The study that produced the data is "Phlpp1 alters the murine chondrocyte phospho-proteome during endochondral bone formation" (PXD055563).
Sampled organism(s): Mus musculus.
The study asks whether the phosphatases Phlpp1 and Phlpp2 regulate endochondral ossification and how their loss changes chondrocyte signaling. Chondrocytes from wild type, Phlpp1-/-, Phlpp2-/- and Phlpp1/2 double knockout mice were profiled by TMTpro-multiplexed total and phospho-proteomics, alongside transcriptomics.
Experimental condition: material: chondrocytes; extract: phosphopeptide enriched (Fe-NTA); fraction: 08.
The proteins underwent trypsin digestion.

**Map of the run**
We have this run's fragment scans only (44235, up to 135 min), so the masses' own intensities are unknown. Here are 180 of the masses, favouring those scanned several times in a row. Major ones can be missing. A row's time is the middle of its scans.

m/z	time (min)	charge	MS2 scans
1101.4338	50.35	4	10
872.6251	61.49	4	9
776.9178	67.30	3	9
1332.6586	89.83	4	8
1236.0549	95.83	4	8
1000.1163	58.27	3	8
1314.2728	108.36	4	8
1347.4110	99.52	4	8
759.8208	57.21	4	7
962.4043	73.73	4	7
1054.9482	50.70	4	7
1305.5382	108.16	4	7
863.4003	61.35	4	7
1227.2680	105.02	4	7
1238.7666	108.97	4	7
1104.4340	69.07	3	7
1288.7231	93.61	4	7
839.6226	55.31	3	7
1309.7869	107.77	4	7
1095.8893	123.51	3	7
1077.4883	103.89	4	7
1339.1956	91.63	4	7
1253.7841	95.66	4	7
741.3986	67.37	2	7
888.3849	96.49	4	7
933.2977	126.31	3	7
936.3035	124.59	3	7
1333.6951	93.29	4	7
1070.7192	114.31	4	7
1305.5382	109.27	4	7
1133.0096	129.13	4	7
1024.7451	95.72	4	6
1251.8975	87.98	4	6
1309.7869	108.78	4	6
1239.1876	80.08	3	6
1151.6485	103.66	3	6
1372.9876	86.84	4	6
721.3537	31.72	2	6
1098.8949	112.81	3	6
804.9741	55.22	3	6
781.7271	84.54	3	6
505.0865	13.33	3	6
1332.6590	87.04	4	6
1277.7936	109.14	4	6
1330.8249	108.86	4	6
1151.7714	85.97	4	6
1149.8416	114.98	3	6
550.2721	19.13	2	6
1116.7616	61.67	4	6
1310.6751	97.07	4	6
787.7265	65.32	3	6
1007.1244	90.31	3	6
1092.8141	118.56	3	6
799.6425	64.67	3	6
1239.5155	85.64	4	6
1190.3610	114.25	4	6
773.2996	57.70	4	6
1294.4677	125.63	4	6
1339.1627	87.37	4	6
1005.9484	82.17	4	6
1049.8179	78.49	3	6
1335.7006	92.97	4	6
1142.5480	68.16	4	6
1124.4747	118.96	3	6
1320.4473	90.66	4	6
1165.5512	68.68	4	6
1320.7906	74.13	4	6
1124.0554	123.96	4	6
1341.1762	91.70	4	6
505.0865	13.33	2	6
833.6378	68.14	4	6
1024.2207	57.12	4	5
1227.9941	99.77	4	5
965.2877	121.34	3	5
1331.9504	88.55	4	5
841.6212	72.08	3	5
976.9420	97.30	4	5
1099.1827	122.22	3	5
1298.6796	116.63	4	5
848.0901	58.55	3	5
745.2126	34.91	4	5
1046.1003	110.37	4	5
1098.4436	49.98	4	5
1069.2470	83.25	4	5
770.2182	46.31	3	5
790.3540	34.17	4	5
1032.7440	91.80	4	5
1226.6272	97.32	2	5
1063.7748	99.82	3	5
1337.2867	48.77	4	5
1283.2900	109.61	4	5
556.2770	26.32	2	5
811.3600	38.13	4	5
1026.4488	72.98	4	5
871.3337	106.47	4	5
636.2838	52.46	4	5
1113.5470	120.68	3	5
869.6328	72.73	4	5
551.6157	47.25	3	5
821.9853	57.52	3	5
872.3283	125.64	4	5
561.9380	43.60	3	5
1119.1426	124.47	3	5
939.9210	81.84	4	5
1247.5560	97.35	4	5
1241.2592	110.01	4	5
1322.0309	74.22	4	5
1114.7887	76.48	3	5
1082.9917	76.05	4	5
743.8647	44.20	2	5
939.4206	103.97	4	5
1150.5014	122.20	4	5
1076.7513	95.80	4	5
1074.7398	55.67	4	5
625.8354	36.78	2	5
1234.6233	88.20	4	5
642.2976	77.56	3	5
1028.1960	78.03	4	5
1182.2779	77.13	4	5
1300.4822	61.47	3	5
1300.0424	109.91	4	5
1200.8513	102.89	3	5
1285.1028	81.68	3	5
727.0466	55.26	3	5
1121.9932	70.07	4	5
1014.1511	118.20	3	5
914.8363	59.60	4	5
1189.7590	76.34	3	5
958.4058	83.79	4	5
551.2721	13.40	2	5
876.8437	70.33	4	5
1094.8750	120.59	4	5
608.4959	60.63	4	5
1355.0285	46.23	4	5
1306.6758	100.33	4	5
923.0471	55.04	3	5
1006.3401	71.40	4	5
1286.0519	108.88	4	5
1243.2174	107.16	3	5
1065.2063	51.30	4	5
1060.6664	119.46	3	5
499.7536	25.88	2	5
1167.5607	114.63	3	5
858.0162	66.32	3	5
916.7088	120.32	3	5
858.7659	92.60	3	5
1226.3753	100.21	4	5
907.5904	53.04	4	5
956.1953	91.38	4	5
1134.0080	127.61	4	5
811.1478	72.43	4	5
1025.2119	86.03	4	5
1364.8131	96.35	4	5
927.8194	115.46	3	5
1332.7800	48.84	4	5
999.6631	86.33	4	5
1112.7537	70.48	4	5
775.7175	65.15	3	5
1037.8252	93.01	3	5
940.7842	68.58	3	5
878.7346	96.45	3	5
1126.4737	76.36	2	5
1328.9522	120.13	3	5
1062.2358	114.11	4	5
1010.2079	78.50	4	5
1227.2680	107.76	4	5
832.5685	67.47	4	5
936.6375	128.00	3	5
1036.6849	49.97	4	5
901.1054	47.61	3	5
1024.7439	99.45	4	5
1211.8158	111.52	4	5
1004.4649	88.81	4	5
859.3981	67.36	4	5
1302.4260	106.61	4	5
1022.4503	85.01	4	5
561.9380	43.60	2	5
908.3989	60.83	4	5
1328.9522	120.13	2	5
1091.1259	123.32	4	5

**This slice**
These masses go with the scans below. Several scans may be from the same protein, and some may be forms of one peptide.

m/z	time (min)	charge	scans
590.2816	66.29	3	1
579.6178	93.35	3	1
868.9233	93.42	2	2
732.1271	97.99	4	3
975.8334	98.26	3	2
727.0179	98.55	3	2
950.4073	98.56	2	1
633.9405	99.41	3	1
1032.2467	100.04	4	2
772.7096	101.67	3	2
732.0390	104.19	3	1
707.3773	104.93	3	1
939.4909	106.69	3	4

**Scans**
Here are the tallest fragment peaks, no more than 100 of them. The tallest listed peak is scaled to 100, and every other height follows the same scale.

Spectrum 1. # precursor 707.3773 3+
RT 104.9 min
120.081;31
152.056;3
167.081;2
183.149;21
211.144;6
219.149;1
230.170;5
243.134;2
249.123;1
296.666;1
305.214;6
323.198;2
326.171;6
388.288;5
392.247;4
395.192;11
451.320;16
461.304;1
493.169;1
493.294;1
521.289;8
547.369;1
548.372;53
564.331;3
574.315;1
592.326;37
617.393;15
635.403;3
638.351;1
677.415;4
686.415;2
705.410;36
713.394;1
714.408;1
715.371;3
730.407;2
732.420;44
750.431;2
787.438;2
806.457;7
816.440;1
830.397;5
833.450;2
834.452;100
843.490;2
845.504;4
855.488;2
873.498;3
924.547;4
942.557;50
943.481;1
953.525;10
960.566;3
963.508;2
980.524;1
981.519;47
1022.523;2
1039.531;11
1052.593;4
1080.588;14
Identified fragments: 451.320 [y1 +K[TMTpro]] | 548.372 [y2 +P] | 715.371 [y3 +S[Phospho]] | 830.397 [y4 +D] | 943.481 [y5 +I] | 392.247 [b1 +[TMTpro]-S] | 521.289 [b2 +E] | 592.326 [b3 +A] | 705.410 [b4 +L] | 834.452 [b5 +E] | 981.519 [b6 +F] | 1080.588 [b7 +V] | 617.393 [y3-H3PO4] | 732.420 [y4-H3PO4] | 845.504 [y5-H3PO4] | 942.557 [y6-H3PO4] | 1022.523 [y6-H2O] | 574.315 [b3-H2O] | 816.440 [b5-H2O] | 963.508 [b6-H2O] | 493.294 [a2] | 564.331 [a3] | 677.415 [a4] | 806.457 [a5] | 953.525 [a6] | 1052.593 [a7] | 183.149 [int. PI-CO] | 211.144 [int. PI] | 243.134 [int. LE] | 326.171 [int. PID] | 493.169 [int. PIDS[Phospho]] | 120.081 [imm. F] | 305.214 [cleaved tag]
Putative peptide: [TMTpro]-SEALEFVPIDS[Phospho]PK[TMTpro]
Est. probability: 99%
Protein: Lysine-rich nucleolar protein 1 (Knop1, Q9Z2Q2)

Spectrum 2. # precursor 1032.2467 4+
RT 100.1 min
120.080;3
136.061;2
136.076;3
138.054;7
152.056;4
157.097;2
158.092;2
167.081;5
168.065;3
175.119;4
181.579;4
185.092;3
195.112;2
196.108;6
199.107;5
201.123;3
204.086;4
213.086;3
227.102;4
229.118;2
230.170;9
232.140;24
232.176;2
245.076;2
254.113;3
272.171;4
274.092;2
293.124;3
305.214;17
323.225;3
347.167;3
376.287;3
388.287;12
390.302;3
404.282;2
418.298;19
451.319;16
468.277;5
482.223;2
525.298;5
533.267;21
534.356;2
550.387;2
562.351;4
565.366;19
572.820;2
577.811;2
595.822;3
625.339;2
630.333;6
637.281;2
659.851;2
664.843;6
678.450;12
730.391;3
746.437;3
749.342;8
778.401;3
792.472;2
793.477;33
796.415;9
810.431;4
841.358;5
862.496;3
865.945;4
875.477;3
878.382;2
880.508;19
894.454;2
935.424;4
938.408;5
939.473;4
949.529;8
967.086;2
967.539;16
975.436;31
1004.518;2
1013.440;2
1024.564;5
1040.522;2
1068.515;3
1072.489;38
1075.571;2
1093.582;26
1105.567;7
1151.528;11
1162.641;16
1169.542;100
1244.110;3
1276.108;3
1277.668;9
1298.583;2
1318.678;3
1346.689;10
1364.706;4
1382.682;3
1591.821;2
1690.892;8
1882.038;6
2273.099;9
Identified fragments: 175.119 [y1 +R] | 232.140 [y2 +G] | 347.167 [y3 +D] | 533.267 [y5 +SV] | 749.342 [y7 +TD] | 878.382 [y8 +E] | 975.436 [y9 +P] | 1072.489 [y10 +P] | 1169.542 [y11 +P] | 1298.583 [y12 +E] | 865.945 [y13++ +K[TMTpro]] | 1276.108 [y20++] | 418.298 [b1 +[TMTpro]-L] | 565.366 [b2 +F] | 678.450 [b3 +L] | 793.477 [b4 +D] | 880.508 [b5 +S] | 967.539 [b6 +S] | 1024.564 [b7 +G] | 158.092 [y1-NH3] | 1151.528 [y11-H2O] | 1244.110 [y20-CH4SO++] | 862.496 [b5-H2O] | 949.529 [b6-H2O] | 1093.582 [b8-H3PO4] | 1277.668 [b10-H3PO4] | 1364.706 [b11-H3PO4] | 1591.821 [b13-H3PO4] | 1690.892 [b14-H3PO4] | 390.302 [a1] | 157.097 [int. PS-CO] | 167.081 [int. PS-H2O] | 185.092 [int. PS] | 195.112 [int. PP] | 199.107 [int. EP-CO] | 201.123 [int. SL] | 227.102 [int. EP] | 229.118 [int. LD] | 534.356 [int. K[TMTpro]E-CO] | 562.351 [int. K[TMTpro]E] | 637.281 [int. PPPETD] | 810.431 [int. ETM[Oxidation]K[TMTpro]] | 120.080 [imm. F] | 305.214 [cleaved tag]
Putative peptide: [TMTpro]-LFLDSSGS[Phospho]PSSLNVTEETM[Oxidation]K[TMTpro]EPPPETDSVDGR
Est. probability: 95%
Protein: Ligand dependent nuclear receptor corepressor (Lcor, A0A571BF12)

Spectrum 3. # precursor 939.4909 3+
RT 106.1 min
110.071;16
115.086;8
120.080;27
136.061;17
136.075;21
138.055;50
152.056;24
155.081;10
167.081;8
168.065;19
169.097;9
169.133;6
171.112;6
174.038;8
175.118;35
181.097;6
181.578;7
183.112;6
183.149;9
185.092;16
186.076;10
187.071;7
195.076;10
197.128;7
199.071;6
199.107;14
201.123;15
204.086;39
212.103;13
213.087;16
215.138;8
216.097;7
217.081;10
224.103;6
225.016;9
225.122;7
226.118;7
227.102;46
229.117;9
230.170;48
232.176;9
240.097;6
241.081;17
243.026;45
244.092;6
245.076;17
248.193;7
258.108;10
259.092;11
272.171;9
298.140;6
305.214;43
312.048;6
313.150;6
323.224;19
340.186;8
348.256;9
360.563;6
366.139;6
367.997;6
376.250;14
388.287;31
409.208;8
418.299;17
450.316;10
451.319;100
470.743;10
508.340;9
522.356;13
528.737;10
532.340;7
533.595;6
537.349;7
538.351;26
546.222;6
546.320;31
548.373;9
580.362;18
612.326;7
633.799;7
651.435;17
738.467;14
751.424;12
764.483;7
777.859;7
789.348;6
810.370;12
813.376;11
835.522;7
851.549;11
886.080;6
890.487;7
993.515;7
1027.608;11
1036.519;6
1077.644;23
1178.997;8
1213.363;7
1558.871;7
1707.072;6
Identified fragments: 451.319 [y1 +K[TMTpro]] | 538.351 [y2 +S] | 651.435 [y3 +L] | 738.467 [y4 +S] | 851.549 [y5 +I] | 1077.644 [y7 +PE] | 376.250 [b1 +[TMTpro]-A] | 546.320 [b3-H3PO4] | 810.370 [b5-H2O] | 348.256 [a1] | 305.214 [cleaved tag]
Putative peptide: [TMTpro]-ATS[Phospho]PSNNVDEVQIPEISLSK[TMTpro]
Est. probability: 85%
Other contenders: [TMTpro]-AT[Phospho]SPSNNVDEVQIPEISLSK[TMTpro], probability 5%
These differ only in where the modification sits.
Protein: Lysine-rich nucleolar protein 1 (Knop1, Q9Z2Q2)

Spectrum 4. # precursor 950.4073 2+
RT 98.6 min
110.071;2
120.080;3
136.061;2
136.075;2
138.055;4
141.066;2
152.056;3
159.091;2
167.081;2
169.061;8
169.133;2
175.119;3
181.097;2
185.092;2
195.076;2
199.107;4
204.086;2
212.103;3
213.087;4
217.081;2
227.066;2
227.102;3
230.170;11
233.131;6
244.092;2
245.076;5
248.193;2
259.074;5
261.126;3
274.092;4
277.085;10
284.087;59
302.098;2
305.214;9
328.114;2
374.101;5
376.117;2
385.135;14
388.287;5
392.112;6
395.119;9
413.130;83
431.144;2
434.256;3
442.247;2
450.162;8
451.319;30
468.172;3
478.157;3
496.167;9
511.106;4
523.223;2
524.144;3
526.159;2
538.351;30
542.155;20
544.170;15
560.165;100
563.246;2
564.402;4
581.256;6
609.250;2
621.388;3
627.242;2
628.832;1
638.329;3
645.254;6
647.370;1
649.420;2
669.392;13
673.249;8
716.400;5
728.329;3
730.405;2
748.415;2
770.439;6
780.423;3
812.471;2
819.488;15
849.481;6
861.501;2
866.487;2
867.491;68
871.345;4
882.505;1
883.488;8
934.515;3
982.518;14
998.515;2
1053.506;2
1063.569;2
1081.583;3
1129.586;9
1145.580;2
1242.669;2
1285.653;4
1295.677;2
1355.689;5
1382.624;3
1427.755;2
Identified fragments: 451.319 [y1 +K[TMTpro]] | 538.351 [y2 +S] | 669.392 [y3 +M] | 770.439 [y4 +T] | 867.491 [y5 +P] | 982.518 [y6 +D] | 1129.586 [y7 +F] | 1242.669 [y8 +I] | 511.106 [b4] | 849.481 [y5-H2O] | 169.061 [b2-H3PO4] | 284.087 [b3-H3PO4] | 413.130 [b4-H3PO4] | 560.165 [b5-H3PO4] | 673.249 [b6-H3PO4] | 181.097 [int. PT-H2O] | 185.092 [int. DP-CO] | 199.107 [int. PT] | 213.087 [int. DP] | 217.081 [int. DE-CO] | 227.066 [int. DE-H2O] | 233.131 [int. M[Oxidation]I-CO] | 245.076 [int. DE] | 259.074 [int. EM[Oxidation]-H2O] | 261.126 [int. M[Oxidation]I] | 277.085 [int. EM[Oxidation]] | 302.098 [int. GDE] | 374.101 [int. DEM[Oxidation]-H2O] | 392.112 [int. DEM[Oxidation]] | 523.223 [int. M[Oxidation]IFD] | 120.080 [imm. F] | 305.214 [cleaved tag]
Putative peptide: [Acetyl]-S[Phospho]GDEM[Oxidation]IFDPTMSK[TMTpro]
Est. probability: 99%
Protein: Eukaryotic translation initiation factor 2 subunit 2 (Eif2s2, Q99L45)

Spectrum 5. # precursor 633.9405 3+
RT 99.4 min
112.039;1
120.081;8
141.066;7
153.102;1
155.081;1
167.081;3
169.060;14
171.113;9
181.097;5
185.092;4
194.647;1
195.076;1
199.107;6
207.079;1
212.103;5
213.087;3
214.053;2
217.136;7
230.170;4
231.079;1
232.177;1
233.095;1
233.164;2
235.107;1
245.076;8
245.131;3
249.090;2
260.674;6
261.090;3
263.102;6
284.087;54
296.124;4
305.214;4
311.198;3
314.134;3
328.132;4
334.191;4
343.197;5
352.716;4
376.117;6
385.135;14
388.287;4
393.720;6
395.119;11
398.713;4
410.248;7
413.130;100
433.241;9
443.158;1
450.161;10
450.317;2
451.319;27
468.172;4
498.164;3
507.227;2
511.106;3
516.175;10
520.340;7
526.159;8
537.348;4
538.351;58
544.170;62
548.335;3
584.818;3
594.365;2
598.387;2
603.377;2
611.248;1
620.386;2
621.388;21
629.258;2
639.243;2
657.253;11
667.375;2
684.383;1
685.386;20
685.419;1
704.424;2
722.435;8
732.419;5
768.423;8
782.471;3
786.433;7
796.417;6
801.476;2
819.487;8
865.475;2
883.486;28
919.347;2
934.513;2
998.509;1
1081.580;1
Same neutral mass as scan 4, in a different charge state. A modification may sit on another residue here, which would move the fragments between the two sites. The peaks in common include that scan's b4, y1 and y2.
Identified fragments: 451.319 [y1 +K[TMTpro]] | 538.351 [y2 +S] | 685.386 [y3 +M[Oxidation]] | 343.197 [y3++] | 786.433 [y4 +T] | 393.720 [y4++] | 883.486 [y5 +P] | 998.509 [y6 +D] | 511.106 [b4] | 520.340 [y2-H2O] | 260.674 [y2-H2O++] | 621.388 [y3-CH4SO] | 667.375 [y3-H2O] | 311.198 [y3-CH4SO++] | 334.191 [y3-H2O++] | 722.435 [y4-CH4SO] | 768.423 [y4-H2O] | 819.487 [y5-CH4SO] | 865.475 [y5-H2O] | 433.241 [y5-H2O++] | 934.513 [y6-CH4SO] | 1081.580 [y7-CH4SO] | 169.060 [b2-H3PO4] | 284.087 [b3-H3PO4] | 413.130 [b4-H3PO4] | 544.170 [b5-H3PO4] | 657.253 [b6-H3PO4] | 919.347 [b8-H3PO4] | 171.113 [int. PT-CO] | 181.097 [int. PT-H2O] | 185.092 [int. DP-CO] | 199.107 [int. PT] | 213.087 [int. DP] | 217.136 [int. MI-CO] | 231.079 [int. TM[Oxidation]-H2O] | 233.095 [int. EM-CO] | 235.107 [int. FD-CO] | 245.076 [int. DE] | 245.131 [int. MI] | 249.090 [int. TM[Oxidation]] | 261.090 [int. EM] | 263.102 [int. FD] | 296.124 [int. DPT-H2O] | 314.134 [int. DPT] | 376.117 [int. DEM] | 507.227 [int. MIFD] | 120.081 [imm. F] | 305.214 [cleaved tag]
Putative peptide: [Acetyl]-S[Phospho]GDEMIFDPTM[Oxidation]SK[TMTpro]
Est. probability: 99%
Protein: Eukaryotic translation initiation factor 2 subunit 2 (Eif2s2, Q99L45)

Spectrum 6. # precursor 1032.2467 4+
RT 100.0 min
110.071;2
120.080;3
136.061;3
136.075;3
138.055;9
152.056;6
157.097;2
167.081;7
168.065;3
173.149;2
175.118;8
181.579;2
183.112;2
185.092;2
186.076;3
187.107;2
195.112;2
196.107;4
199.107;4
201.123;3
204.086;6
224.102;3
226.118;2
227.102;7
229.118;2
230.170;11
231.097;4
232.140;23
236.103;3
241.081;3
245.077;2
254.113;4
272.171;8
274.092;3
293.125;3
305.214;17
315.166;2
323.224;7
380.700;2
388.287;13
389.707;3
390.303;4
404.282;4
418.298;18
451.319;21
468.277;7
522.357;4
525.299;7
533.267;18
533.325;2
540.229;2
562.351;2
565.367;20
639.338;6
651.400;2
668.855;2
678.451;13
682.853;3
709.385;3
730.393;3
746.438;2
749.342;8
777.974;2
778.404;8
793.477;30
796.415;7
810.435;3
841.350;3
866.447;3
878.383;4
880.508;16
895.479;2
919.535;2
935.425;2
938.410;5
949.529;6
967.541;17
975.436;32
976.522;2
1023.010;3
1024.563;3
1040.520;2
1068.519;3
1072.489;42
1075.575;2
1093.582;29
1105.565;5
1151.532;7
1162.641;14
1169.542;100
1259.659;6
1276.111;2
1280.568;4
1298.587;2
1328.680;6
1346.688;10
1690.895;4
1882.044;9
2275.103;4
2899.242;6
Same precursor as scan 2 and at about the same time. The peaks in common include that scan's y5, y7, y8, y9, y10, y11, y12 and y20++.
Identified fragments: 175.118 [y1 +R] | 232.140 [y2 +G] | 533.267 [y5 +SVD] | 749.342 [y7 +TD] | 878.383 [y8 +E] | 975.436 [y9 +P] | 1072.489 [y10 +P] | 1169.542 [y11 +P] | 1298.587 [y12 +E] | 1276.111 [y20++] | 418.298 [b1 +[TMTpro]-L] | 565.367 [b2 +F] | 678.451 [b3 +L] | 793.477 [b4 +D] | 880.508 [b5 +S] | 967.541 [b6 +S] | 1024.563 [b7 +G] | 1151.532 [y11-H2O] | 1280.568 [y12-H2O] | 949.529 [b6-H2O] | 1093.582 [b8-H3PO4] | 1690.895 [b14-H3PO4] | 390.303 [a1] | 157.097 [int. PS-CO] | 167.081 [int. PS-H2O] | 183.112 [int. SL-H2O] | 185.092 [int. PS] | 187.107 [int. SV] | 195.112 [int. PP] | 199.107 [int. EP-CO] | 201.123 [int. SL] | 227.102 [int. EP] | 229.118 [int. LD] | 231.097 [int. TE] | 315.166 [int. SLN] | 540.229 [int. PPETD] | 562.351 [int. K[TMTpro]E] | 709.385 [int. M[Oxidation]K[TMTpro]E] | 810.435 [int. ETM[Oxidation]K[TMTpro]] | 120.080 [imm. F] | 305.214 [cleaved tag]
Putative peptide: [TMTpro]-LFLDSSGS[Phospho]PSSLNVTEETM[Oxidation]K[TMTpro]EPPPETDSVDGR
Est. probability: 95%
Protein: Ligand dependent nuclear receptor corepressor (Lcor, A0A571BF12)

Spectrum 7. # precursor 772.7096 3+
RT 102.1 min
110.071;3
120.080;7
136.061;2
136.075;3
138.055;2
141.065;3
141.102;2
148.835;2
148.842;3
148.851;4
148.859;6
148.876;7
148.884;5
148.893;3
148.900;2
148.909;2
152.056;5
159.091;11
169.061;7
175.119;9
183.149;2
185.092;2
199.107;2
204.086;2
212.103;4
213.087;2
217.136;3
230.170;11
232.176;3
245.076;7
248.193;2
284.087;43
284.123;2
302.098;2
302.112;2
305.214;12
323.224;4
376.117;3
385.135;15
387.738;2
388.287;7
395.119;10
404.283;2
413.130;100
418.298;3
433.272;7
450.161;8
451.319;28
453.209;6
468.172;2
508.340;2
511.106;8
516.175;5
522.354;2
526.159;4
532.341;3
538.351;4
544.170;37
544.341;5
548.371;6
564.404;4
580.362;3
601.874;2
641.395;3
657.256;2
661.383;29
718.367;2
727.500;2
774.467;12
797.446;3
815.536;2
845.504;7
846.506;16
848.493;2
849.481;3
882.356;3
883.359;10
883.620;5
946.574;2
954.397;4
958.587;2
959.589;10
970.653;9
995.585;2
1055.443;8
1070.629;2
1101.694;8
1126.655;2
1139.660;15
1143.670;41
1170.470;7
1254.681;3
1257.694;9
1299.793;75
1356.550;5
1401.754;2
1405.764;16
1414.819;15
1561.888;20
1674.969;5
Against scan 5, the neutral mass is about 416.31 Da heavier. Recurring here: scan 5's b4 and y1. Shifted by that mass, divided by the ion's charge: scan 5's y3 to 1101.694 (y4 here), y4++ to 601.874 (y5++ here), y5 to 1299.793 (y6 here), y6 to 1414.819 (y7 here).
Identified fragments: 451.319 [y1 +K[TMTpro]] | 883.620 [y2 +K[TMTpro]] | 970.653 [y3 +S] | 1101.694 [y4 +M] | 601.874 [y5++ +T] | 1299.793 [y6 +P] | 1414.819 [y7 +D] | 1561.888 [y8 +F] | 1674.969 [y9 +I] | 511.106 [b4] | 641.395 [y6-H2O++] | 169.061 [b2-H3PO4] | 284.087 [b3-H3PO4] | 413.130 [b4-H3PO4] | 544.170 [b5-H3PO4] | 657.256 [b6-H3PO4] | 185.092 [int. DP-CO] | 199.107 [int. PT] | 213.087 [int. DP] | 245.076 [int. DE] | 302.098 [int. GDE] | 376.117 [int. DEM] | 849.481 [int. PTMSK[TMTpro]] | 120.080 [imm. F] | 305.214 [cleaved tag]
Putative peptide: [Acetyl]-S[Phospho]GDEMIFDPTMSK[TMTpro]K[TMTpro]
Est. probability: 99%
Protein: Eukaryotic translation initiation factor 2 subunit 2 (Eif2s2, Q99L45)

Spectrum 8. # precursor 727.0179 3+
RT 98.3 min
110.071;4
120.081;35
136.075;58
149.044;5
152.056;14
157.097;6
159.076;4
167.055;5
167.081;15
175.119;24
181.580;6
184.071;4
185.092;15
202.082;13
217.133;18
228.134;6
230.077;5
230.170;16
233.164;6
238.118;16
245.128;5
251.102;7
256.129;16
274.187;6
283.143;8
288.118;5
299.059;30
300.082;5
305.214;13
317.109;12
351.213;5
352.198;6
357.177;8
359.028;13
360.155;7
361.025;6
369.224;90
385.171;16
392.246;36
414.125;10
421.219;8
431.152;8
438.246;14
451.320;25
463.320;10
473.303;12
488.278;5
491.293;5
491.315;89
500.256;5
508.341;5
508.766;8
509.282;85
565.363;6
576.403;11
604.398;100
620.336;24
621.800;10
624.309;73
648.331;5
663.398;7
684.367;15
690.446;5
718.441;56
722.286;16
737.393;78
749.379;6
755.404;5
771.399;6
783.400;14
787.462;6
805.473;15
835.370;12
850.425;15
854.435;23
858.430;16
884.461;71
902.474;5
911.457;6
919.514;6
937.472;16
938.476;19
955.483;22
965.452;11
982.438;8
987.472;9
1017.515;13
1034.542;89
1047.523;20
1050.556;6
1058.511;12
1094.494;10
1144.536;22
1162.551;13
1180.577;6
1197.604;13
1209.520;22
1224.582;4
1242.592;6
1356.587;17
Identified fragments: 175.119 [y1 +R] | 369.224 [y3 +PP] | 722.286 [y6 +DAS[Phospho]] | 835.370 [y7 +I] | 982.438 [y8 +F] | 392.246 [b1 +[TMTpro]-S] | 491.315 [b2 +V] | 604.398 [b3 +L] | 718.441 [b4 +N] | 805.473 [b5 +S] | 919.514 [b6 +N] | 1034.542 [b7 +D] | 1197.604 [b8 +Y] | 351.213 [y3-H2O] | 352.198 [y3-NH3] | 438.246 [y4-H3PO4] | 509.282 [y5-H3PO4] | 624.309 [y6-H3PO4] | 737.393 [y7-H3PO4] | 884.461 [y8-H3PO4] | 1047.523 [y9-H3PO4] | 1162.551 [y10-H3PO4] | 473.303 [b2-H2O] | 787.462 [b5-H2O] | 1017.515 [b7-NH3] | 1180.577 [b8-NH3] | 463.320 [a2] | 576.403 [a3] | 690.446 [a4] | 184.071 [int. NS-H2O] | 202.082 [int. NS] | 228.134 [int. LN] | 230.077 [int. ND] | 317.109 [int. SND] | 431.152 [int. NSND] | 120.081 [imm. F] | 136.075 [imm. Y] | 305.214 [cleaved tag]
Putative peptide: [TMTpro]-SVLNSNDYFIDAS[Phospho]PPR
Est. probability: 99%
Protein: Lysine-rich nucleolar protein 1 (Knop1, Q9Z2Q2)

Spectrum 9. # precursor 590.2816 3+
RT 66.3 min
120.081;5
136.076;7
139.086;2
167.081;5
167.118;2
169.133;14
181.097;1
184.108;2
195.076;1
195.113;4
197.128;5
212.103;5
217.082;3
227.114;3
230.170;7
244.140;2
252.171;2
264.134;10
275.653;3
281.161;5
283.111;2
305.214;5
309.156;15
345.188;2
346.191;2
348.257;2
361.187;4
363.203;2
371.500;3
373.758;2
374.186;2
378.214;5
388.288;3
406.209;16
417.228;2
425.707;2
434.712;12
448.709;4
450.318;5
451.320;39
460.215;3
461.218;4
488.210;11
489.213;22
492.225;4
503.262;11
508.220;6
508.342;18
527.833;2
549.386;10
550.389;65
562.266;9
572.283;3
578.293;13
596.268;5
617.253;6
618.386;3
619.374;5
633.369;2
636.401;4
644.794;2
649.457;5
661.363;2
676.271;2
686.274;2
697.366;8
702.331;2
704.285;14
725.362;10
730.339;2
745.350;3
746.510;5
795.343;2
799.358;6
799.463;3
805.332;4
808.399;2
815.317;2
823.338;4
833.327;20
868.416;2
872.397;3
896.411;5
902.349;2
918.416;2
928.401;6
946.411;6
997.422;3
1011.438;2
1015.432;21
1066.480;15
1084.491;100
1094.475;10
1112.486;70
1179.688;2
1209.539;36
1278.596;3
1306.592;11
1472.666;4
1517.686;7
Identified fragments: 451.320 [y1 +K[TMTpro]] | 508.342 [y2 +G] | 636.401 [y3 +Q] | 799.463 [y4 +Y] | 676.271 [b3 +[TMTpro]-M[Oxidation]S[Phospho]G] | 823.338 [b4 +F] | 618.386 [y3-H2O] | 619.374 [y3-NH3] | 578.293 [b3-H3PO4] | 725.362 [b4-H3PO4] | 805.332 [b4-H2O] | 872.397 [b5-H3PO4] | 795.343 [a4] | 120.081 [imm. F] | 136.076 [imm. Y] | 305.214 [cleaved tag]
Putative peptide: [TMTpro]-M[Oxidation]S[Phospho]GFM[Oxidation]YQGK[TMTpro]
Est. probability: 90%
Protein: Rho guanine nucleotide exchange factor 6 (Arhgef6, Q8K4I3)

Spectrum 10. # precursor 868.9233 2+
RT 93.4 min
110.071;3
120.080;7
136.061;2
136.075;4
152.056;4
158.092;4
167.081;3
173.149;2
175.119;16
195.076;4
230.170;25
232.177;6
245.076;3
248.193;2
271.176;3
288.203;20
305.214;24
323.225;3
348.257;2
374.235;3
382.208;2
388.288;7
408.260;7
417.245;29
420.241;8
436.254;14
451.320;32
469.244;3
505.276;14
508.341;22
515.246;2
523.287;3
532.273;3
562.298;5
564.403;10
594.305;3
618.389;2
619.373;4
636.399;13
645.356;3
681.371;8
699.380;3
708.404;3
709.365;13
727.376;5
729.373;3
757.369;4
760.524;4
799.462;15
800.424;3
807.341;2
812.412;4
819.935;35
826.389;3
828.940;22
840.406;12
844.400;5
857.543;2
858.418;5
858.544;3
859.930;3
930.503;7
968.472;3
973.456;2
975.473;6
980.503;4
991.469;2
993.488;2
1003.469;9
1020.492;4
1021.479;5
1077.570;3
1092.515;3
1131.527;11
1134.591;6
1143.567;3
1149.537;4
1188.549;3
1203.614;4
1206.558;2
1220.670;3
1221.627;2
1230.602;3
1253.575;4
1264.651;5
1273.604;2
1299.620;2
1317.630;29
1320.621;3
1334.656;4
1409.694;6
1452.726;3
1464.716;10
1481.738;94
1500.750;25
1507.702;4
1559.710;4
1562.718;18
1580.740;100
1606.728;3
Against scan 9, the neutral mass is about 31.99 Da lighter. The peaks in common include scan 9's y1, y2, y3 and y4.
Identified fragments: 451.320 [y1 +K[TMTpro]] | 508.341 [y2 +G] | 636.399 [y3 +Q] | 799.462 [y4 +Y] | 930.503 [y5 +M] | 1077.570 [y6 +F] | 1134.591 [y7 +G] | 436.254 [b1 +[TMTpro]-M] | 807.341 [b4 +S[Phospho]GF] | 618.389 [y3-H2O] | 619.373 [y3-NH3] | 1203.614 [y8-H3PO4] | 505.276 [b2-H3PO4] | 562.298 [b3-H3PO4] | 709.365 [b4-H3PO4] | 840.406 [b5-H3PO4] | 1003.469 [b6-H3PO4] | 1131.527 [b7-H3PO4] | 1188.549 [b8-H3PO4] | 408.260 [a1] | 819.935 [precursor-H3PO4++] | 120.080 [imm. F] | 136.075 [imm. Y] | 305.214 [cleaved tag]
Putative peptide: [TMTpro]-MS[Phospho]GFMYQGK[TMTpro]
Est. probability: 99%
Protein: Rho guanine nucleotide exchange factor 6 (Arhgef6, Q8K4I3)
Apparently also in the isolation window: [TMTpro]-DSSYSFTLDELR/2 at m/z 868.94, with 175.119 [y1] | 288.203 [y2] | 417.245 [y3] | 532.273 [y4] | 594.305 [b3] | 645.356 [y5] | 757.369 [b4] | 844.400 [b5] | 980.503 [y8] | 991.469 [b6] | 1092.515 [b7] | 1143.567 [y9] | 1230.602 [y10] | 1317.630 [y11] | 1320.621 [b9]

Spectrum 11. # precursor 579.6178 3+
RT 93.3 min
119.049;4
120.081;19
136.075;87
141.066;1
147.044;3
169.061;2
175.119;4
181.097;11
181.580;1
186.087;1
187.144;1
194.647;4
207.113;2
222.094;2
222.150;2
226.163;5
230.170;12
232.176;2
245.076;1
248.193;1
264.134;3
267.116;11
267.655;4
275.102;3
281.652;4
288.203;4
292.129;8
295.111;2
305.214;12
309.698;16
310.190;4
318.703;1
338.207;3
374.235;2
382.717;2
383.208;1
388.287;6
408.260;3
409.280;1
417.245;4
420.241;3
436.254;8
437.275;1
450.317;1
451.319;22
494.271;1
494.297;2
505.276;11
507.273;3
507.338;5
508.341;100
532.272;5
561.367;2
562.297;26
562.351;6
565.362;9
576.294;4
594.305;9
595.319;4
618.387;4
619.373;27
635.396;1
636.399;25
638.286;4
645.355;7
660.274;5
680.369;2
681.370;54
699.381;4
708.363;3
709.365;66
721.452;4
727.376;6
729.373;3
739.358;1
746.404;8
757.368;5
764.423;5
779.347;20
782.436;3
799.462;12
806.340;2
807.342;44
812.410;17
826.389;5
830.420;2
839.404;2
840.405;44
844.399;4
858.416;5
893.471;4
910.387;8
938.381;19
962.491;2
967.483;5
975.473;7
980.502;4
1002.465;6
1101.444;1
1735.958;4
Same neutral mass as scan 10, in a different charge state and at about the same time. Shared peaks include that scan's b1, b4, y1, y2, y3 and y4.
Identified fragments: 451.319 [y1 +K[TMTpro]] | 226.163 [y1++] | 508.341 [y2 +G] | 636.399 [y3 +Q] | 318.703 [y3++] | 799.462 [y4 +Y] | 436.254 [b1 +[TMTpro]-M] | 660.274 [b3 +S[Phospho]G] | 807.342 [b4 +F] | 938.381 [b5 +M] | 1101.444 [b6 +Y] | 618.387 [y3-H2O] | 619.373 [y3-NH3] | 310.190 [y3-NH3++] | 782.436 [y4-NH3] | 505.276 [b2-H3PO4] | 562.297 [b3-H3PO4] | 709.365 [b4-H3PO4] | 840.405 [b5-H3PO4] | 408.260 [a1] | 779.347 [a4] | 910.387 [a5] | 186.087 [int. QG] | 264.134 [int. YQ-CO] | 267.116 [int. MY-CO] | 292.129 [int. YQ] | 295.111 [int. MY] | 120.081 [imm. F] | 136.075 [imm. Y] | 305.214 [cleaved tag]
Putative peptide: [TMTpro]-MS[Phospho]GFMYQGK[TMTpro]
Est. probability: 99%
Protein: Rho guanine nucleotide exchange factor 6 (Arhgef6, Q8K4I3)

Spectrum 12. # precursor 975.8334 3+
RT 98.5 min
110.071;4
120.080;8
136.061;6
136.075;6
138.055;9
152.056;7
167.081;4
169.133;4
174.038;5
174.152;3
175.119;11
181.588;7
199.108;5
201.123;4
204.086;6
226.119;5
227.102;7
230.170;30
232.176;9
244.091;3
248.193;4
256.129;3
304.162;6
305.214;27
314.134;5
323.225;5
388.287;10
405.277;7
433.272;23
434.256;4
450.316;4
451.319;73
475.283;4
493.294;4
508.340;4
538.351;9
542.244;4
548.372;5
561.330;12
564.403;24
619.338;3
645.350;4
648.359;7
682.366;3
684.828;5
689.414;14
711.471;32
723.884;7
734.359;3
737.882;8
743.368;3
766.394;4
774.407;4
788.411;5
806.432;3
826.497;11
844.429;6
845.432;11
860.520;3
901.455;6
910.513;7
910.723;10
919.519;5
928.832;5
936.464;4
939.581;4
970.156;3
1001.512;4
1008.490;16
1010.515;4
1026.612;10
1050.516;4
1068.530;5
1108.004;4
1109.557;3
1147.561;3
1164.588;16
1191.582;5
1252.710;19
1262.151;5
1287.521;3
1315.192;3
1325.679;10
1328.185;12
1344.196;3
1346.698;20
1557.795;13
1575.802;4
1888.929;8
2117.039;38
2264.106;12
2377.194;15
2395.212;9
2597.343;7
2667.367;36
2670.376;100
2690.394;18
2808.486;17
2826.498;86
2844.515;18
Identified fragments: 451.319 [y1 +K[TMTpro]] | 564.403 [y2 +L] | 711.471 [y3 +F] | 826.497 [y4 +D] | 939.581 [y5 +L] | 1026.612 [y6 +S] | 1252.710 [y8 +PE] | 433.272 [b1 +[TMTpro]-Q] | 561.330 [b2 +Q] | 648.359 [b3 +S] | 806.432 [b5 +TG] | 1008.490 [b7 +SD] | 1164.588 [b8 +R] | 1108.004 [b17++] | 910.513 [y13-H3PO4++] | 1147.561 [b8-NH3] | 1346.698 [b10-H3PO4] | 737.882 [b11-H3PO4++] | 1575.802 [b12-H3PO4] | 901.455 [b14-H3PO4++] | 1888.929 [b15-H3PO4] | 1001.512 [b16-H3PO4++] | 2117.039 [b17-H3PO4] | 2264.106 [b18-H3PO4] | 2377.194 [b19-H3PO4] | 405.277 [a1] | 970.156 [precursor-NH3+++] | 314.134 [int. PES] | 542.244 [int. PESLD] | 120.080 [imm. F] | 305.214 [cleaved tag]
Putative peptide: [TMTpro]-QQSTGSDRLS[Phospho]QTPESLDFLK[TMTpro]
Est. probability: 90%
Other contenders: [TMTpro]-QQSTGSDRLSQT[Phospho]PESLDFLK[TMTpro], probability 5%
These differ only in where the modification sits.
Protein: Unconventional myosin-Ie (Myo1e, E9Q634)

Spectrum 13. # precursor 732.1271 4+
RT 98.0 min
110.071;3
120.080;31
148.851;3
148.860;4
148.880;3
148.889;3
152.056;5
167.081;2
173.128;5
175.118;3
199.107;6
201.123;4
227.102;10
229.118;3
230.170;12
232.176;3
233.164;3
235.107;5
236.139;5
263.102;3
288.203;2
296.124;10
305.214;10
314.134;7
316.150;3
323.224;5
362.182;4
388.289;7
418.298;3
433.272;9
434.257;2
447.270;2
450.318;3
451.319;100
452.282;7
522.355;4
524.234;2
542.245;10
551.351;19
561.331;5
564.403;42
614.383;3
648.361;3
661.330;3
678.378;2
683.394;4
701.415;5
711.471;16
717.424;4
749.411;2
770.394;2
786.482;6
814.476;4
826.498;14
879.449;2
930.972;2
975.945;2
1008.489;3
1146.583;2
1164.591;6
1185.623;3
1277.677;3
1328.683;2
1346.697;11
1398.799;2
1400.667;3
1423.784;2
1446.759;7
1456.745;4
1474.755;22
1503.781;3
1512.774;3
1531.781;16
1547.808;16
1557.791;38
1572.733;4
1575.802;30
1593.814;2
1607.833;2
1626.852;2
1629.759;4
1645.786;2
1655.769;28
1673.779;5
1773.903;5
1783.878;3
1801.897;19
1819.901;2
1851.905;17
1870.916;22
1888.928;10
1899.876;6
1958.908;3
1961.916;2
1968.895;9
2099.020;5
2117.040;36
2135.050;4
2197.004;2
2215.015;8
The same neutral mass as scan 12, at another charge. Recurring here: scan 12's b2, b3, b7, b8, y1, y2, y3 and y4.
Identified fragments: 451.319 [y1 +K[TMTpro]] | 564.403 [y2 +L] | 711.471 [y3 +F] | 826.498 [y4 +D] | 433.272 [b1 +[TMTpro]-Q] | 561.331 [b2 +Q] | 648.361 [b3 +S] | 749.411 [b4 +T] | 1008.489 [b7 +GSD] | 1164.591 [b8 +R] | 1277.677 [b9 +L] | 1572.733 [b11 +S[Phospho]Q] | 1673.779 [b12 +T] | 1899.876 [b14 +PE] | 2215.015 [b17 +SLD] | 1146.583 [b8-H2O] | 1346.697 [b10-H3PO4] | 1474.755 [b11-H3PO4] | 1575.802 [b12-H3PO4] | 1655.769 [b12-H2O] | 1801.897 [b14-H3PO4] | 1888.928 [b15-H3PO4] | 1968.895 [b15-H2O] | 2117.040 [b17-H3PO4] | 2197.004 [b17-H2O] | 1645.786 [a12] | 173.128 [int. SL-CO] | 199.107 [int. TP] | 201.123 [int. SL] | 227.102 [int. PE] | 229.118 [int. LD] | 235.107 [int. DF-CO] | 263.102 [int. DF] | 296.124 [int. PES-H2O] | 314.134 [int. PES] | 316.150 [int. SLD] | 542.245 [int. PESLD] | 120.080 [imm. F] | 305.214 [cleaved tag]
Putative peptide: [TMTpro]-QQSTGSDRLS[Phospho]QTPESLDFLK[TMTpro]
Est. probability: 95%
Protein: Unconventional myosin-Ie (Myo1e, E9Q634)

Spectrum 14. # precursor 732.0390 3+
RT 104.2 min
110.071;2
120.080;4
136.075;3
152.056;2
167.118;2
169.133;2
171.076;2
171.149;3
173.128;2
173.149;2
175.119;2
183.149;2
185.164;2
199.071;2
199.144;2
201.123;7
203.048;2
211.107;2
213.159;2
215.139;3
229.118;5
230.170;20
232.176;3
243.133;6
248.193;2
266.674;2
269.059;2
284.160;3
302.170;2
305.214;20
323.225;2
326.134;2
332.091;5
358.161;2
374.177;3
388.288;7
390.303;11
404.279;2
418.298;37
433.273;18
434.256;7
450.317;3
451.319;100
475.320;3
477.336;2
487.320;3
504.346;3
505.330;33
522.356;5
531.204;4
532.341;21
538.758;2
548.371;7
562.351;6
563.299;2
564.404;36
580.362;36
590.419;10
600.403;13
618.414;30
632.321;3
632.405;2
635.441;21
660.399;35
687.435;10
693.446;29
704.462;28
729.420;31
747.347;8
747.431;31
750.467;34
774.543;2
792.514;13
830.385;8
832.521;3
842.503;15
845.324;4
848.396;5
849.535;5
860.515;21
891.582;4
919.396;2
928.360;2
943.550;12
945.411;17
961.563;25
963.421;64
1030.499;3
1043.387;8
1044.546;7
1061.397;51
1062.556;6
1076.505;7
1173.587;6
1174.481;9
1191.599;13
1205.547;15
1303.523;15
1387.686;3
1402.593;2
Identified fragments: 451.319 [y1 +K[TMTpro]] | 580.362 [y2 +E] | 693.446 [y3 +L] | 792.514 [y4 +V] | 891.582 [y5 +V] | 434.256 [b1 +[TMTpro]-E] | 563.299 [b2 +E] | 845.324 [b4 +S[Phospho]D] | 1061.397 [b6 +TD] | 1174.481 [b7 +L] | 1303.523 [b8 +E] | 1402.593 [b9 +V] | 562.351 [y2-H2O] | 632.321 [b3-H3PO4] | 747.347 [b4-H3PO4] | 848.396 [b5-H3PO4] | 928.360 [b5-H2O] | 963.421 [b6-H3PO4] | 1043.387 [b6-H2O] | 1076.505 [b7-H3PO4] | 1205.547 [b8-H3PO4] | 358.161 [int. DLE] | 305.214 [cleaved tag]
Putative peptide: [TMTpro]-EES[Phospho]DTDLEVVLEK[TMTpro]
Est. probability: 99%
Protein: Lysine-rich nucleolar protein 1 (Knop1, Q9Z2Q2)

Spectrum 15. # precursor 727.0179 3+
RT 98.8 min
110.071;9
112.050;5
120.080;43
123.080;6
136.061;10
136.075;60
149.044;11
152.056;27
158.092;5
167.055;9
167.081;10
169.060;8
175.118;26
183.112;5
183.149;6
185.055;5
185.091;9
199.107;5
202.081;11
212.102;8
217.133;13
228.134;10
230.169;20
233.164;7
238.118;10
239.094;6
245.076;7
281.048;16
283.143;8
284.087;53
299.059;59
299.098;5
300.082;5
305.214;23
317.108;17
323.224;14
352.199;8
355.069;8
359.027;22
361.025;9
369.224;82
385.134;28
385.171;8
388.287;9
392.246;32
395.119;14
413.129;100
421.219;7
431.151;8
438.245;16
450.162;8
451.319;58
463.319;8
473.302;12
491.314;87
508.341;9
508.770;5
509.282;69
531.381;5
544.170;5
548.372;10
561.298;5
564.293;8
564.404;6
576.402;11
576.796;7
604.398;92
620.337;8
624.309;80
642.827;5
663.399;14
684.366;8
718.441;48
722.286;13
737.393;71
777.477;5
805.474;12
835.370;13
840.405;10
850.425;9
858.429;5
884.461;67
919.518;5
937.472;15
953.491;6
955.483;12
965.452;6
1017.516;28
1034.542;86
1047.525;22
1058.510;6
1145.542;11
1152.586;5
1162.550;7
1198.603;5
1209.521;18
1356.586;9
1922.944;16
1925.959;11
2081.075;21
The same precursor as scan 8 and at about the same time. Shared peaks include that scan's b4, b5, b6, b7, y1, y3, y6 and y7.
Identified fragments: 175.118 [y1 +R] | 369.224 [y3 +PP] | 722.286 [y6 +DAS[Phospho]] | 835.370 [y7 +I] | 392.246 [b1 +[TMTpro]-S] | 491.314 [b2 +V] | 604.398 [b3 +L] | 718.441 [b4 +N] | 805.474 [b5 +S] | 919.518 [b6 +N] | 1034.542 [b7 +D] | 158.092 [y1-NH3] | 352.199 [y3-NH3] | 438.245 [y4-H3PO4] | 509.282 [y5-H3PO4] | 624.309 [y6-H3PO4] | 737.393 [y7-H3PO4] | 884.461 [y8-H3PO4] | 1047.525 [y9-H3PO4] | 1162.550 [y10-H3PO4] | 473.302 [b2-H2O] | 1017.516 [b7-NH3] | 463.319 [a2] | 576.402 [a3] | 777.477 [a5] | 202.081 [int. NS] | 228.134 [int. LN] | 299.098 [int. SND-H2O] | 317.108 [int. SND] | 431.151 [int. NSND] | 120.080 [imm. F] | 136.075 [imm. Y] | 305.214 [cleaved tag]
Putative peptide: [TMTpro]-SVLNSNDYFIDAS[Phospho]PPR
Est. probability: 99%
Protein: Lysine-rich nucleolar protein 1 (Knop1, Q9Z2Q2)

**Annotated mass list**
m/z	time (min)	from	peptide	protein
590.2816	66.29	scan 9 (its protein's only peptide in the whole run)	[TMTpro]-M[Oxidation]S[Phospho]GFM[Oxidation]YQGK[TMTpro]	Arhgef6 (rests on one peptide)
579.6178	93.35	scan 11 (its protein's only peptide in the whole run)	[TMTpro]-MS[Phospho]GFMYQGK[TMTpro]	Arhgef6 (rests on one peptide)
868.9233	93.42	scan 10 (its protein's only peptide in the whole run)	[TMTpro]-MS[Phospho]GFMYQGK[TMTpro]	Arhgef6 (rests on one peptide)
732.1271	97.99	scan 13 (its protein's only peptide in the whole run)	[TMTpro]-QQSTGSDRLS[Phospho]QTPESLDFLK[TMTpro]	Myo1e (rests on one peptide)
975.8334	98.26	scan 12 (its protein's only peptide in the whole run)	[TMTpro]-QQSTGSDRLS[Phospho]QTPESLDFLK[TMTpro] (site uncertain)	Myo1e (rests on one peptide)
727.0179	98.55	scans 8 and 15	[TMTpro]-SVLNSNDYFIDAS[Phospho]PPR	Knop1
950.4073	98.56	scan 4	[Acetyl]-S[Phospho]GDEM[Oxidation]IFDPTMSK[TMTpro]	Eif2s2
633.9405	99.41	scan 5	[Acetyl]-S[Phospho]GDEMIFDPTM[Oxidation]SK[TMTpro]	Eif2s2
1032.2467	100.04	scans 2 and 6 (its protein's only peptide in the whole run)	[TMTpro]-LFLDSSGS[Phospho]PSSLNVTEETM[Oxidation]K[TMTpro]EPPPETDSVDGR	Lcor (rests on one peptide)
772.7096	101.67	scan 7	[Acetyl]-S[Phospho]GDEMIFDPTMSK[TMTpro]K[TMTpro]	Eif2s2
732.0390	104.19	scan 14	[TMTpro]-EES[Phospho]DTDLEVVLEK[TMTpro]	Knop1
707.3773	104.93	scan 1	[TMTpro]-SEALEFVPIDS[Phospho]PK[TMTpro]	Knop1
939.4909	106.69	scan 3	[TMTpro]-ATS[Phospho]PSNNVDEVQIPEISLSK[TMTpro] (site uncertain)	Knop1

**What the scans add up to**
- Scans 1, 3, 8, 14 and 15: 4 peptides of Lysine-rich nucleolar protein 1 (Knop1, Q9Z2Q2). These scans cover residues 39-74, 251-263 and 310-322 of its 478 residues.
- Scans 4, 5 and 7: 2 peptides of Eukaryotic translation initiation factor 2 subunit 2 (Eif2s2, Q99L45). These scans cover residues 2-15 of its 331 residues.